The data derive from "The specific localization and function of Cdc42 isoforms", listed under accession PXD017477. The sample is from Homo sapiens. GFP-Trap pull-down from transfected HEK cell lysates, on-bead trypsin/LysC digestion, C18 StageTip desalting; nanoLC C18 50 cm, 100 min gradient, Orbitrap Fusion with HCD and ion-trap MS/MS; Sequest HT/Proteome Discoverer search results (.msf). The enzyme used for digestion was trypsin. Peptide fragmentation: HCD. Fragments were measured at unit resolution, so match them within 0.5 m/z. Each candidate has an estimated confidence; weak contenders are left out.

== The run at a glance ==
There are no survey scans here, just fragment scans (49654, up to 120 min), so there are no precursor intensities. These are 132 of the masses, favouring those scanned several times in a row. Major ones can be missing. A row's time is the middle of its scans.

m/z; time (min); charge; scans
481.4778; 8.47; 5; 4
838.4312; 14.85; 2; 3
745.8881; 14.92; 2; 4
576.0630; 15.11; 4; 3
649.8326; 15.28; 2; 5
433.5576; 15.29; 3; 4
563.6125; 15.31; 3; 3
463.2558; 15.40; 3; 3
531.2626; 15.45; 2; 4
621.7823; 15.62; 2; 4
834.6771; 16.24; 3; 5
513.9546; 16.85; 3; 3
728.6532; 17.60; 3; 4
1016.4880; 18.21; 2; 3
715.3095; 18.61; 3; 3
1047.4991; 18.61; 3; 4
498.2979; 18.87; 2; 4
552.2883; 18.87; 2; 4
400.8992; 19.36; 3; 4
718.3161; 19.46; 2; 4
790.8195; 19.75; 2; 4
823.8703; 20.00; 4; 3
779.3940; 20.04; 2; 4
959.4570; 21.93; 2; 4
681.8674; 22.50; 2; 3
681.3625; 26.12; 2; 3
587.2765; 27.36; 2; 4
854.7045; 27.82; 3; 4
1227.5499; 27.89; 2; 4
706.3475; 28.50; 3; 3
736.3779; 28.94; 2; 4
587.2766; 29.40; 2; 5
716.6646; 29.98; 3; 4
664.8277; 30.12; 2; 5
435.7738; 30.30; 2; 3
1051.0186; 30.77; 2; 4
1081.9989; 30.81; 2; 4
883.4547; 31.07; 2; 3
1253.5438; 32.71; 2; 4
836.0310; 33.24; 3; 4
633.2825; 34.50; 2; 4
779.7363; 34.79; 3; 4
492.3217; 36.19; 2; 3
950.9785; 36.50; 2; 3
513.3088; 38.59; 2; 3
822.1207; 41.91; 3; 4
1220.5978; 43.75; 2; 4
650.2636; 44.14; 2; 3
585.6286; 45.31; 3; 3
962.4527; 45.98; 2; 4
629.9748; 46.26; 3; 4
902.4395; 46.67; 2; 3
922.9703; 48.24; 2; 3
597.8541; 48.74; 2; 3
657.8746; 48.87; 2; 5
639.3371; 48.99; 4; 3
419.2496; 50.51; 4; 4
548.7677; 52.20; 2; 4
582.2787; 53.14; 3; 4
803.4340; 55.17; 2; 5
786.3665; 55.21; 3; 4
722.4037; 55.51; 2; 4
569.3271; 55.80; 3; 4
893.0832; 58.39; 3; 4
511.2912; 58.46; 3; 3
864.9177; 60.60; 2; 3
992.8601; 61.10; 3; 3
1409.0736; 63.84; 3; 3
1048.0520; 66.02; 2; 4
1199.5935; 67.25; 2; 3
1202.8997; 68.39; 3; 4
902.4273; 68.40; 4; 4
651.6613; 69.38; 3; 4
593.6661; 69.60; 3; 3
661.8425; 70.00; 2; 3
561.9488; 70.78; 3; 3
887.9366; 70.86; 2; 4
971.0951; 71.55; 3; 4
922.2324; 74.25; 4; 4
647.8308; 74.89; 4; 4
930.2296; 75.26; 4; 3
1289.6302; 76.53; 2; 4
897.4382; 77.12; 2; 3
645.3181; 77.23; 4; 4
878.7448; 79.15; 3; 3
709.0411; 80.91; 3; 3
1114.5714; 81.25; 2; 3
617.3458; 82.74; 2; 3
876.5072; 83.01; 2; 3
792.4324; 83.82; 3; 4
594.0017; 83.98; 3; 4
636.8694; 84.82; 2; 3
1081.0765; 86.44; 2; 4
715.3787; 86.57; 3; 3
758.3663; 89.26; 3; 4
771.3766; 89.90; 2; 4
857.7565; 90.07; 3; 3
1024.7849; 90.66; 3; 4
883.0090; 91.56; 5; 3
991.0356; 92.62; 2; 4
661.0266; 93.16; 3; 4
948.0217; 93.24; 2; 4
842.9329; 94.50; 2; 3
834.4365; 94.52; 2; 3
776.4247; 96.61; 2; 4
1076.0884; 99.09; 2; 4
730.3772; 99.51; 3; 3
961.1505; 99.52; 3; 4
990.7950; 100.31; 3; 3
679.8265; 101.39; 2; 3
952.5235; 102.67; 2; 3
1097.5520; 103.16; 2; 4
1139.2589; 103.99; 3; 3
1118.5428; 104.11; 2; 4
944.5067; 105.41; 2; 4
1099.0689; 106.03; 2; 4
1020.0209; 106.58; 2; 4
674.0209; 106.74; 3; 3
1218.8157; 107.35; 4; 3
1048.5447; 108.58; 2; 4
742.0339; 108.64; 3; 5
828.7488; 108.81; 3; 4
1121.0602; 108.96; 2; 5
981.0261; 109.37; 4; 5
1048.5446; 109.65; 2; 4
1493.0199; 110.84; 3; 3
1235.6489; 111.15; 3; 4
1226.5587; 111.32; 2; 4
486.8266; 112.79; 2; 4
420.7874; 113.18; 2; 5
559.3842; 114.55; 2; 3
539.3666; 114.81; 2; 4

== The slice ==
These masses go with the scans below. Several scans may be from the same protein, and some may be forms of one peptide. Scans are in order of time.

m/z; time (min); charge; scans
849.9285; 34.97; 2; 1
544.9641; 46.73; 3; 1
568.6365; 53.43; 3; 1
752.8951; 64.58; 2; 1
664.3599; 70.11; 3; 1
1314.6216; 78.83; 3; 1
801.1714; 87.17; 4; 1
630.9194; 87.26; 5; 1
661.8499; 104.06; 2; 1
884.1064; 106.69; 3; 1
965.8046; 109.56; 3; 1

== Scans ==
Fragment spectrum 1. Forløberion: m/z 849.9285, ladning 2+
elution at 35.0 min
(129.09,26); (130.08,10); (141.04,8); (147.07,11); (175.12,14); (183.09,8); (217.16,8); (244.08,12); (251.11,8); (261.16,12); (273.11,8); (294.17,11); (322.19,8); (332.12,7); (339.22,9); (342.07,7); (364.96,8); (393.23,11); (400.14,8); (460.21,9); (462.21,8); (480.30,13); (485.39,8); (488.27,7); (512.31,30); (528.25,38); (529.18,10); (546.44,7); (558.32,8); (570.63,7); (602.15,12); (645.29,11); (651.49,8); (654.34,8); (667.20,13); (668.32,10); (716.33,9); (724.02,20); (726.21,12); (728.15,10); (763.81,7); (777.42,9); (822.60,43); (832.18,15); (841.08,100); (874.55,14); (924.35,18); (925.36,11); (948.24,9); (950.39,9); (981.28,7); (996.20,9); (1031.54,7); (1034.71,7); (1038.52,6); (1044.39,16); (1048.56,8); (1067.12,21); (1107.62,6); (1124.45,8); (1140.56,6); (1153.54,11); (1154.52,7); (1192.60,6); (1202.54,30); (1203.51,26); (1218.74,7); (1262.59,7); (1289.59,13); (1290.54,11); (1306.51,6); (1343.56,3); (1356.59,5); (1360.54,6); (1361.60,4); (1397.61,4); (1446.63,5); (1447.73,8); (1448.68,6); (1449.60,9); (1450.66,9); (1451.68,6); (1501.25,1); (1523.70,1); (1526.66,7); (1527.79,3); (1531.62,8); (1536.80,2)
Proposed sequence: QPLASPCQASSTPGLNK
Estimated confidence: 90%
Peak annotations:
m/z 129.09: y1-H2O
m/z 147.07: y1
m/z 244.08: y2-NH3
m/z 261.16: y2
m/z 322.19: b3-NH3
m/z 339.22: b3
m/z 393.23: b4-NH3
m/z 480.30: b5-NH3
m/z 528.25: y5
m/z 529.18: y5 isotope
m/z 645.29: y13(2+)
m/z 716.33: y7
m/z 841.08: precursor-H2O(2+)
m/z 874.55: y9
m/z 1153.54: b12-H2O
m/z 1202.54: y12
m/z 1203.51: y12 isotope
m/z 1289.59: y13
m/z 1290.54: y13 isotope
m/z 1343.56: y14-NH3
m/z 1360.54: y14
m/z 1361.60: y14 isotope

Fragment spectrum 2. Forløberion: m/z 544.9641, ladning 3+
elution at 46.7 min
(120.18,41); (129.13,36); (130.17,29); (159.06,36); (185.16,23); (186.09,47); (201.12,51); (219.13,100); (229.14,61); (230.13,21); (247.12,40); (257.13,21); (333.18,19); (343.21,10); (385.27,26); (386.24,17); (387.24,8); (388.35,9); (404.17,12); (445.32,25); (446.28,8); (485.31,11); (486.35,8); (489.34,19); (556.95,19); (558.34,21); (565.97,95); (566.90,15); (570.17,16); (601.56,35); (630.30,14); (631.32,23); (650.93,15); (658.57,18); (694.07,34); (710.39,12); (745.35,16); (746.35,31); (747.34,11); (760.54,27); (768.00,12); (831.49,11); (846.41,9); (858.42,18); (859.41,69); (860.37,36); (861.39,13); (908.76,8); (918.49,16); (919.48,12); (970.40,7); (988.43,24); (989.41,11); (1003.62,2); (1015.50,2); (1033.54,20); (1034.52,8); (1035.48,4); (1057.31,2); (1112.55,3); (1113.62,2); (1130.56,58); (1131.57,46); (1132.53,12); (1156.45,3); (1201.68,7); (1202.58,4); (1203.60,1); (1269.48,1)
Proposed sequence: VFANAPDSACVIGLKK
Estimated confidence: 90%
Peak annotations:
m/z 120.18: imm F
m/z 129.13: y1-H2O
m/z 219.13: a2
m/z 229.14: b2-H2O
m/z 247.12: b2
m/z 257.13: y2-H2O
m/z 388.35: y3
m/z 404.17: a4
m/z 445.32: y4
m/z 446.28: y4 isotope
m/z 485.31: b5-H2O
m/z 556.95: y11-H2O(2+)
m/z 558.34: y5
m/z 565.97: y11(2+)
m/z 601.56: y12(2+)
m/z 658.57: y13(2+)
m/z 694.07: y14(2+)
m/z 760.54: y7
m/z 831.49: y8
m/z 918.49: y9
m/z 919.48: y9 isotope
m/z 1015.50: y10-H2O
m/z 1033.54: y10
m/z 1034.52: y10 isotope
m/z 1057.31: b11-H2O
m/z 1112.55: y11-H2O
m/z 1130.56: y11
m/z 1131.57: y11 isotope
m/z 1201.68: y12
m/z 1202.58: y12 isotope

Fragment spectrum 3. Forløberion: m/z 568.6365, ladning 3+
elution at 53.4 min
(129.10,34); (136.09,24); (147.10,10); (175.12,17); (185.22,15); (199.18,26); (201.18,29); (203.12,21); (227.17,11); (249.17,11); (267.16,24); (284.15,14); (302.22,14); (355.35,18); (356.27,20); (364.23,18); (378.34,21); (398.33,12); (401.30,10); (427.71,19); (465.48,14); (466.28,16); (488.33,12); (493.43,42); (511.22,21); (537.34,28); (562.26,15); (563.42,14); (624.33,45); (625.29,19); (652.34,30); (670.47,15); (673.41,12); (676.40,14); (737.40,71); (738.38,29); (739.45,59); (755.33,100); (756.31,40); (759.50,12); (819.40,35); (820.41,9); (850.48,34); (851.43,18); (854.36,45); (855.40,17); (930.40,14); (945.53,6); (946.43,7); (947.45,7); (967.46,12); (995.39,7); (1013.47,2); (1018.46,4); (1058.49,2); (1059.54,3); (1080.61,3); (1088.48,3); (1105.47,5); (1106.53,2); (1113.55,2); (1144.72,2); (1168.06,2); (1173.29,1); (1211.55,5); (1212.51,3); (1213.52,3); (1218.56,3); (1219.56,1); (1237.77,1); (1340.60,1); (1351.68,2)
Proposed sequence: LLHEMILVCDAYRK
Estimated confidence: 90%
Peak annotations:
m/z 129.10: y1-H2O
m/z 136.09: imm Y
m/z 147.10: y1
m/z 199.18: a2
m/z 227.17: b2
m/z 364.23: b3
m/z 378.34: y6(2+)
m/z 427.71: y7(2+)
m/z 466.28: y3
m/z 493.43: y12(3+) or b4
m/z 537.34: y4
m/z 624.33: b5
m/z 625.29: b5 isotope
m/z 652.34: y5
m/z 737.40: b6
m/z 738.38: b6 isotope
m/z 739.45: y12(2+)
m/z 755.33: y6
m/z 756.31: y6 isotope
m/z 850.48: b7
m/z 851.43: b7 isotope
m/z 854.36: y7
m/z 855.40: y7 isotope
m/z 967.46: y8
m/z 1080.61: y9
m/z 1211.55: y10
m/z 1212.51: y10 isotope
m/z 1340.60: y11

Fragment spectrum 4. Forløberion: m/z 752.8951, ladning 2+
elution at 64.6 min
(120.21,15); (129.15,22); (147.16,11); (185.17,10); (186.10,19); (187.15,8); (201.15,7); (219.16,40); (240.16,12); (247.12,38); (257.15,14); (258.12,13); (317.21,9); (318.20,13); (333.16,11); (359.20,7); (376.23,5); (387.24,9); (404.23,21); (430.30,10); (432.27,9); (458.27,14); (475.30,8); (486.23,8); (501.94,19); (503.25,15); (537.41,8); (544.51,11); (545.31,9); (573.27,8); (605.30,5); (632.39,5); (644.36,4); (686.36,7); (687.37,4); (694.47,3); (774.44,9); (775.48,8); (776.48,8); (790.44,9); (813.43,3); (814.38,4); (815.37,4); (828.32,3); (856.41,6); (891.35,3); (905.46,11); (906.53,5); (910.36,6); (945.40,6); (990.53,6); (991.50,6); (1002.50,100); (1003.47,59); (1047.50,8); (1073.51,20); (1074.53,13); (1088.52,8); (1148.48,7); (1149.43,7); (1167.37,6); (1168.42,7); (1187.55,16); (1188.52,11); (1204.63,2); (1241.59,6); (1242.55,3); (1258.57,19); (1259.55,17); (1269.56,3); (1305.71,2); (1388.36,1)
Compared with scan 2, this peptide measures about 128.09 Da lighter. Recurring here: that scan's b2. Moved by the same mass: scan 2's y4 to 317.21 (y3 here), y5 to 430.30 (y4 here), y7 to 632.39 (y6 here), y9 to 790.44 (y8 here), y10 to 905.46 (y9 here).
Proposed sequence: VFANAPDSACVIGLK
Estimated confidence: 90%
Peak annotations:
m/z 120.21: imm F
m/z 129.15: y1-H2O
m/z 147.16: y1
m/z 219.16: a2
m/z 247.12: b2
m/z 317.21: y3
m/z 318.20: b3
m/z 404.23: a4
m/z 430.30: y4
m/z 432.27: b4
m/z 475.30: a5
m/z 486.23: b5-NH3
m/z 501.94: y10(2+)
m/z 503.25: b5
m/z 537.41: y11(2+)
m/z 632.39: y6
m/z 686.36: y7-NH3
m/z 694.47: y14-H2O(2+)
m/z 790.44: y8
m/z 856.41: b9-NH3
m/z 905.46: y9
m/z 906.53: y9 isotope
m/z 1002.50: y10
m/z 1003.47: y10 isotope
m/z 1047.50: a11
m/z 1073.51: y11
m/z 1074.53: y11 isotope
m/z 1187.55: y12
m/z 1241.59: y13-NH3
m/z 1242.55: y13-NH3 isotope
m/z 1258.57: y13
m/z 1259.55: y13 isotope

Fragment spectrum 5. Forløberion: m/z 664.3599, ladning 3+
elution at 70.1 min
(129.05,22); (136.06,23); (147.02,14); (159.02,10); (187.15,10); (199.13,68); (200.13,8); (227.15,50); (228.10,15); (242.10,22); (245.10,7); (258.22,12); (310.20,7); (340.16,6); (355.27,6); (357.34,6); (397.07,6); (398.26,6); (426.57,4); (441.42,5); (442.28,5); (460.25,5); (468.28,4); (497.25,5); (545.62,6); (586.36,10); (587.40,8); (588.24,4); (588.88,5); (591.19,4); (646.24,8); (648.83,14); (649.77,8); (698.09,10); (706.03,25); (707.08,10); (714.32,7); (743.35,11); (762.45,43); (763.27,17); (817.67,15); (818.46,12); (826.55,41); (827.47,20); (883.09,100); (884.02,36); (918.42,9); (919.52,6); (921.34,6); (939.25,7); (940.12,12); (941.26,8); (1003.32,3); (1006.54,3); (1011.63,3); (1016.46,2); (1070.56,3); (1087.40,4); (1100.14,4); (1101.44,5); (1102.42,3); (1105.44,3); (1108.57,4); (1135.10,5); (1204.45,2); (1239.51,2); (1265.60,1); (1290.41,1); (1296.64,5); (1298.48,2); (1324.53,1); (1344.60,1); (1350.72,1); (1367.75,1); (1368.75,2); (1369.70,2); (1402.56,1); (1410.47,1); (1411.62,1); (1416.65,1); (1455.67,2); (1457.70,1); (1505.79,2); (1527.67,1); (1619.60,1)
Proposed sequence: LLLQINPERELGSMSYK
Estimated confidence: 99%
Peak annotations:
m/z 129.05: y1-H2O
m/z 136.06: imm Y
m/z 147.02: y1
m/z 199.13: a2
m/z 227.15: b2
m/z 310.20: y2
m/z 340.16: b3
m/z 397.07: y3
m/z 468.28: b4
m/z 648.83: y11(2+)
m/z 706.03: y12(2+)
m/z 762.45: y13(2+)
m/z 817.67: y14-H2O(2+)
m/z 826.55: y14(2+)
m/z 883.09: y15(2+)
m/z 921.34: b8
m/z 1070.56: y9
m/z 1296.64: y11

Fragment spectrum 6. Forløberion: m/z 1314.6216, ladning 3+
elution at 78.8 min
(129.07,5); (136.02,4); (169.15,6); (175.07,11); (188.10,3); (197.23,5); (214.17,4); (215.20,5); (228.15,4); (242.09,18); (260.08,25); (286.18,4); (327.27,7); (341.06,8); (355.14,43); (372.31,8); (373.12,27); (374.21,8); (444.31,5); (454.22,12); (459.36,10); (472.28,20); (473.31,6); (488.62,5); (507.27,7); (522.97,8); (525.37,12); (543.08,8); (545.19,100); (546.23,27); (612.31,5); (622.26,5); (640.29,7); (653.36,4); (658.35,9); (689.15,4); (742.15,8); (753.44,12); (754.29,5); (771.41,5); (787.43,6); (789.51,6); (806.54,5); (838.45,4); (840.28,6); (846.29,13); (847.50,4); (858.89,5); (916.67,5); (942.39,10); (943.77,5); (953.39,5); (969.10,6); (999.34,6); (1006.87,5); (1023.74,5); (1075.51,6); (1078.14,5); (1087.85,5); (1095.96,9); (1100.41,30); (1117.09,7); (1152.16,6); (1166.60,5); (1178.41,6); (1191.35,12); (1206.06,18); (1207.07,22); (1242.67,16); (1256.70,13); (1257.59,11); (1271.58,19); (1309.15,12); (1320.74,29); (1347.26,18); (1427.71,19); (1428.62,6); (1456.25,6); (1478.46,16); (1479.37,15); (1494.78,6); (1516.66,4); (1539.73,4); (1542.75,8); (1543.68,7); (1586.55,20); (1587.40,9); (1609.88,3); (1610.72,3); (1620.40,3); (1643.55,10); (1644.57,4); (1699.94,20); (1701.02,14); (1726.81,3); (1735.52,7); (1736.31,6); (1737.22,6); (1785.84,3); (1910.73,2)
Proposed sequence: SATIVADLSETTIQTPDGEERLGGEAHSMVWDPSGER
Estimated confidence: 98%
Peak annotations:
m/z 175.07: y1
m/z 242.09: b3-H2O
m/z 260.08: b3
m/z 286.18: y2-H2O
m/z 355.14: b4-H2O
m/z 373.12: b4
m/z 374.21: b4 isotope
m/z 454.22: b5-H2O
m/z 472.28: b5
m/z 545.19: y5
m/z 546.23: y5 isotope
m/z 640.29: b7-H2O
m/z 658.35: b7
m/z 753.44: b8-H2O
m/z 754.29: b8-H2O isotope
m/z 771.41: b8
m/z 846.29: y7
m/z 942.39: y17(2+)
m/z 1006.87: y18(2+)
m/z 1100.41: y20(2+)
m/z 1206.06: y22(2+)
m/z 1256.70: y23(2+) or b36(3+)
m/z 1320.74: y24(2+)
m/z 1427.71: y26(2+)
m/z 1478.46: y27(2+)
m/z 1542.75: y28(2+)
m/z 1586.55: y29(2+)

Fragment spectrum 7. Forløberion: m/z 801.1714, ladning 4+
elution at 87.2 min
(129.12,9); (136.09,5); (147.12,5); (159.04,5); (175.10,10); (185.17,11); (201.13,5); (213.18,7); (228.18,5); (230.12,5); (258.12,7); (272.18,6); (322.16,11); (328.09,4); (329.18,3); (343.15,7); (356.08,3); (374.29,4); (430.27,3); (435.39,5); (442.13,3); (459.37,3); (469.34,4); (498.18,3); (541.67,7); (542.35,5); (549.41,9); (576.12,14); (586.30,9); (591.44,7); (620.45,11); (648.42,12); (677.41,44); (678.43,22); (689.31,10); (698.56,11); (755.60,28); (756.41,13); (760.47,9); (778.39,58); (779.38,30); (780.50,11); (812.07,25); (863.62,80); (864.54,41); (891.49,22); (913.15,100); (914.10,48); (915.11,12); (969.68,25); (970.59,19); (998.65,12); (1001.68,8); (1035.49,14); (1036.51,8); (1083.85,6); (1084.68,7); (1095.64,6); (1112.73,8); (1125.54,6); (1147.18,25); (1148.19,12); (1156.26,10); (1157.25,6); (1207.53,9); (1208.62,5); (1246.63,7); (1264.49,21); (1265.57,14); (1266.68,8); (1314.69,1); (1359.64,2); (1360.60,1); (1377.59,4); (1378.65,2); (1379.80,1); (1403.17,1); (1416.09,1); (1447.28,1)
Proposed sequence: RAAAYNLVQHGITNLCVIGGDGSLTGANIFR
Estimated confidence: 90%
Peak annotations:
m/z 129.12: a1
m/z 136.09: imm Y
m/z 175.10: y1
m/z 228.18: b2
m/z 322.16: y2
m/z 430.27: b8(2+)
m/z 435.39: y3
m/z 549.41: y4
m/z 576.12: b16(3+) or y11(2+)
m/z 591.44: b11(2+)
m/z 620.45: y5
m/z 677.41: y6
m/z 678.43: y6 isotope
m/z 689.31: y14(2+) or b13-H2O(2+)
m/z 698.56: b13(2+)
m/z 755.60: b14(2+)
m/z 760.47: b7
m/z 778.39: y7
m/z 779.38: y7 isotope
m/z 812.07: b15(2+)
m/z 863.62: b16(2+)
m/z 891.49: y8
m/z 913.15: b17(2+)
m/z 969.68: b18(2+)
m/z 1035.49: y10
m/z 1036.51: y10 isotope
m/z 1112.73: b22(2+)
m/z 1147.18: b23-H2O(2+)
m/z 1156.26: b23(2+)
m/z 1207.53: y12
m/z 1208.62: y12 isotope
m/z 1246.63: y13-H2O
m/z 1264.49: y13
m/z 1265.57: y13 isotope
m/z 1377.59: y14

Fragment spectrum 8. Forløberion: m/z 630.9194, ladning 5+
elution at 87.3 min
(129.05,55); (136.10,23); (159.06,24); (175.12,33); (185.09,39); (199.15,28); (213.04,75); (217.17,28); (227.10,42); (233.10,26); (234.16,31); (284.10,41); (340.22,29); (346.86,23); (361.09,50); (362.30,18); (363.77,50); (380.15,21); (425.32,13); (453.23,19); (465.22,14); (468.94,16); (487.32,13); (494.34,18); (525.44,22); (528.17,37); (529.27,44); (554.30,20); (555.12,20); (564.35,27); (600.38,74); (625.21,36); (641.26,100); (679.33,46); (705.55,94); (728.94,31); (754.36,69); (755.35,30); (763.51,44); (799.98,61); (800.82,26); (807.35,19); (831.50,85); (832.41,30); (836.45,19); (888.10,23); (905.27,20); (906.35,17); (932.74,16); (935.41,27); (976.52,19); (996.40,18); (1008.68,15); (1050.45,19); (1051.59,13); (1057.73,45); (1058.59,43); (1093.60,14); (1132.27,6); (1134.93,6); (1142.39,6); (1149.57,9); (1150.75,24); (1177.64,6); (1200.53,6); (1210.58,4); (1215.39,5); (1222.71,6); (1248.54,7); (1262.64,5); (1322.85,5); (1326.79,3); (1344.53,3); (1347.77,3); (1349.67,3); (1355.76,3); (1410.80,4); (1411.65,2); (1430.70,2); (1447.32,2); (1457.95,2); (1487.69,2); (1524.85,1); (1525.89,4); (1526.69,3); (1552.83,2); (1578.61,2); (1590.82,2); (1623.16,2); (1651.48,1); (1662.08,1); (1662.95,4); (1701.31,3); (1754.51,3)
Proposed sequence: NFEHLIPDAPELIHDFLVNEKDASCKR
Estimated confidence: 90%
Peak annotations:
m/z 175.12: y1
m/z 234.16: a2
m/z 340.22: y6(2+)
m/z 468.94: y8(2+)
m/z 528.17: b4
m/z 564.35: y5
m/z 641.26: b5
m/z 679.33: y6
m/z 705.55: y18(3+) or y12(2+)
m/z 754.36: b6
m/z 755.35: b6 isotope
m/z 799.98: y21(3+)
m/z 807.35: y7
m/z 831.50: y14(2+)
m/z 888.10: y15(2+)
m/z 1050.45: y9
m/z 1051.59: y9 isotope
m/z 1057.73: y18(2+)
m/z 1149.57: y10
m/z 1150.75: y20(2+)
m/z 1262.64: y11
m/z 1524.85: y13

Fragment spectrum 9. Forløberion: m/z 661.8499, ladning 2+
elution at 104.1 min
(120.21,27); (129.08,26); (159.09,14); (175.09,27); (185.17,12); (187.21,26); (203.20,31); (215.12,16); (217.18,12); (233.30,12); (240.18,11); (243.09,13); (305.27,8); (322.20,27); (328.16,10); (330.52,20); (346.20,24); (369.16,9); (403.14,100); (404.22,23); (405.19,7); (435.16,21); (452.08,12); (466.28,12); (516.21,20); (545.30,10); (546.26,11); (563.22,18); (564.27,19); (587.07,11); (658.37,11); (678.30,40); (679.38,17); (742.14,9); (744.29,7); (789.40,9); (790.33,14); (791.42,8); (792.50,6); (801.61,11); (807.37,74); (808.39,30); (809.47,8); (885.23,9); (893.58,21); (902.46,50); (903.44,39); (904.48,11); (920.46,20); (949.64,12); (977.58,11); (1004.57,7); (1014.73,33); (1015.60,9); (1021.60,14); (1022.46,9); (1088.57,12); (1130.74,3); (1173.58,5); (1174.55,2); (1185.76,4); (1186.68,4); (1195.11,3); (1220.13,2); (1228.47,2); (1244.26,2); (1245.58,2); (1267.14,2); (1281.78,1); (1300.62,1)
Proposed sequence: [+42.0106]-CSLGLFPPPPPR
Estimated confidence: 90%
Peak annotations:
m/z 175.09: y1
m/z 328.16: b3-H2O
m/z 346.20: b3
m/z 369.16: y3
m/z 403.14: b4
m/z 466.28: y4
m/z 516.21: b5
m/z 545.30: y5-H2O
m/z 546.26: y5-NH3 or y10(2+)
m/z 563.22: y5
m/z 789.40: y7-H2O
m/z 807.37: y7
m/z 808.39: y7 isotope
m/z 920.46: y8
m/z 977.58: y9

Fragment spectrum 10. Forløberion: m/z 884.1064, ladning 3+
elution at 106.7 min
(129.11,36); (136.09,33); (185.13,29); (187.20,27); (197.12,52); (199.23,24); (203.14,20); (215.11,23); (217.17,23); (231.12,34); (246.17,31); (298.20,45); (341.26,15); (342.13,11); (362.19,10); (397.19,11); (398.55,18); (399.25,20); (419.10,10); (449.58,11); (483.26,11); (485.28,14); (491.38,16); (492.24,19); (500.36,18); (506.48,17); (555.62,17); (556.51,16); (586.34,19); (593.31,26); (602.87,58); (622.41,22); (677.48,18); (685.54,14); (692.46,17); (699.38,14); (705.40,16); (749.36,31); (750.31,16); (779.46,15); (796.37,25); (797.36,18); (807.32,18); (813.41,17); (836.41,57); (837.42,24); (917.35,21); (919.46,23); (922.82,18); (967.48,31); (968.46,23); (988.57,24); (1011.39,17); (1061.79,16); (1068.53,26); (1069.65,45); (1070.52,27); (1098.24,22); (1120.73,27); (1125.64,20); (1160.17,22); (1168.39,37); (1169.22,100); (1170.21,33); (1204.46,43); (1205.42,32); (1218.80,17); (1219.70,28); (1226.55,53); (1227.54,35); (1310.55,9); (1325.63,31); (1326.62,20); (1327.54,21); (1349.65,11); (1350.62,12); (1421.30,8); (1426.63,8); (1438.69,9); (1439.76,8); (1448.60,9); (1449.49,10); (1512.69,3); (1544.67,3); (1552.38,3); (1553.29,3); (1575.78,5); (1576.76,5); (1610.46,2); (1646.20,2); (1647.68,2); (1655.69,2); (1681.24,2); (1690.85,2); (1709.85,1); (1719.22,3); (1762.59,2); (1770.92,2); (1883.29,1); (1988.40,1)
Proposed sequence: LPTPTYGDLN[+0.9840]HLVSATMSGVTTCLR with an M+2 precursor
Estimated confidence: 90%
Peak annotations:
m/z 136.09: imm Y
m/z 492.24: y4
m/z 593.31: y5
m/z 692.46: y6
m/z 749.36: y7
m/z 750.31: y7 isotope
m/z 779.46: y15-H2O(2+)
m/z 813.41: y23(3+)
m/z 836.41: y8
m/z 837.42: y8 isotope
m/z 967.48: y9
m/z 968.46: y9 isotope
m/z 988.57: y19(2+)
m/z 1068.53: y10
m/z 1120.73: y21(2+) or b22-H2O(2+)
m/z 1160.17: y22-H2O(2+)
m/z 1169.22: y22(2+)
m/z 1219.70: y23(2+)
m/z 1226.55: y12
m/z 1227.54: y12 isotope
m/z 1325.63: y13
m/z 1326.62: y13 isotope
m/z 1438.69: y14
m/z 1439.76: y14 isotope
m/z 1575.78: y15
m/z 1576.76: y15 isotope
m/z 1690.85: y16

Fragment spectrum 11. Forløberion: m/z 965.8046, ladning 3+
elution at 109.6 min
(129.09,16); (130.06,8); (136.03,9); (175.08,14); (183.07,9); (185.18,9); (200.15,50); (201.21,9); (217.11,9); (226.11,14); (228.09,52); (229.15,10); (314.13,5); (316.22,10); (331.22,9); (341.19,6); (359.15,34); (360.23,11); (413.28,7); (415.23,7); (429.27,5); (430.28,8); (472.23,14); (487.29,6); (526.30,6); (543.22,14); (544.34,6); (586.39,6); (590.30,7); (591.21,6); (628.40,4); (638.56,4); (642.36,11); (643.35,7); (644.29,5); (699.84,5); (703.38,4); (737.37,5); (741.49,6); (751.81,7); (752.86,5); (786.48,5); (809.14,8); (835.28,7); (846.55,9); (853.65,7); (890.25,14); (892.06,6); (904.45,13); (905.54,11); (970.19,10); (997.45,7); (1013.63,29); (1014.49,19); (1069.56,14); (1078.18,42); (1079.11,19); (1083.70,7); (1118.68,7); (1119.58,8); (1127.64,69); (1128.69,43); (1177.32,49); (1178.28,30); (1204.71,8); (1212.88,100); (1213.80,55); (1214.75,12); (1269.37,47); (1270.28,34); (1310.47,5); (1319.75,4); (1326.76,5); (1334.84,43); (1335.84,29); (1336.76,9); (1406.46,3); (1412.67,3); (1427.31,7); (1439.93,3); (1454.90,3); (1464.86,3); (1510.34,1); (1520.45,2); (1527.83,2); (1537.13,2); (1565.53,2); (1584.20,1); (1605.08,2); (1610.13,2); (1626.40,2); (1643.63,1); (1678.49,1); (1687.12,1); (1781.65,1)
Proposed sequence: NIMIAVVESMINKFEEDETRNQER
Estimated confidence: 90%
Peak annotations:
m/z 175.08: y1
m/z 200.15: a2
m/z 217.11: y3(2+)
m/z 228.09: b2
m/z 331.22: a3
m/z 341.19: b3-H2O
m/z 359.15: b3
m/z 360.23: b3 isotope
m/z 415.23: y3-NH3
m/z 472.23: b4
m/z 526.30: b5-NH3
m/z 543.22: b5
m/z 544.34: b5 isotope
m/z 642.36: b6
m/z 741.49: b7
m/z 846.55: y21(3+)
m/z 890.25: y22(3+)
m/z 904.45: y14(2+)
m/z 970.19: y15(2+)
m/z 1013.63: y16(2+)
m/z 1078.18: y17(2+)
m/z 1118.68: y18-H2O(2+)
m/z 1127.64: y18(2+)
m/z 1177.32: y19(2+)
m/z 1212.88: y20(2+)
m/z 1269.37: y21(2+)
m/z 1334.84: y22(2+)

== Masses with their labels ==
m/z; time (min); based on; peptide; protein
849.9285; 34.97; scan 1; QPLASPCQASSTPGLNK; NUDT8
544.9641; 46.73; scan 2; VFANAPDSACVIGLKK; PFKL
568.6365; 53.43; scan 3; LLHEMILVCDAYRK; COPB1
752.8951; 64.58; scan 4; VFANAPDSACVIGLK; PFKL
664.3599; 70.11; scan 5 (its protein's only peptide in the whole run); LLLQINPERELGSMSYK; HTT (rests on one peptide)
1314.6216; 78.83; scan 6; SATIVADLSETTIQTPDGEERLGGEAHSMVWDPSGER; AAAS
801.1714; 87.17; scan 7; RAAAYNLVQHGITNLCVIGGDGSLTGANIFR; PFKL
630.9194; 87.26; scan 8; NFEHLIPDAPELIHDFLVNEKDASCKR; COPB1
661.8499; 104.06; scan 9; [+42.0106]-CSLGLFPPPPPR; AAAS
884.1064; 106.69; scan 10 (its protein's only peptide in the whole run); LPTPTYGDLN[+0.9840]HLVSATMSGVTTCLR with an M+2 precursor; TUBB8 (or a close relative) (rests on one peptide)
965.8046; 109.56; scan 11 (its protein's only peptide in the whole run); NIMIAVVESMINKFEEDETRNQER; TBC1D32 (rests on one peptide)

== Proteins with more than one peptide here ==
- Scans 2, 4 and 7: 3 peptides of ATP-dependent 6-phosphofructokinase, liver type (PFKL, P17858). These scans cover residues 99-129 and 699-714 of its 780 residues.
- Scans 3 and 8: 2 peptides of Coatomer subunit beta (COPB1, P53618). These scans cover residues 94-107 and 165-191 of its 953 residues.
- Scans 6 and 9: 2 peptides of Aladin (AAAS, Q9NRG9). These scans cover residues 2-13 and 374-410 of its 546 residues.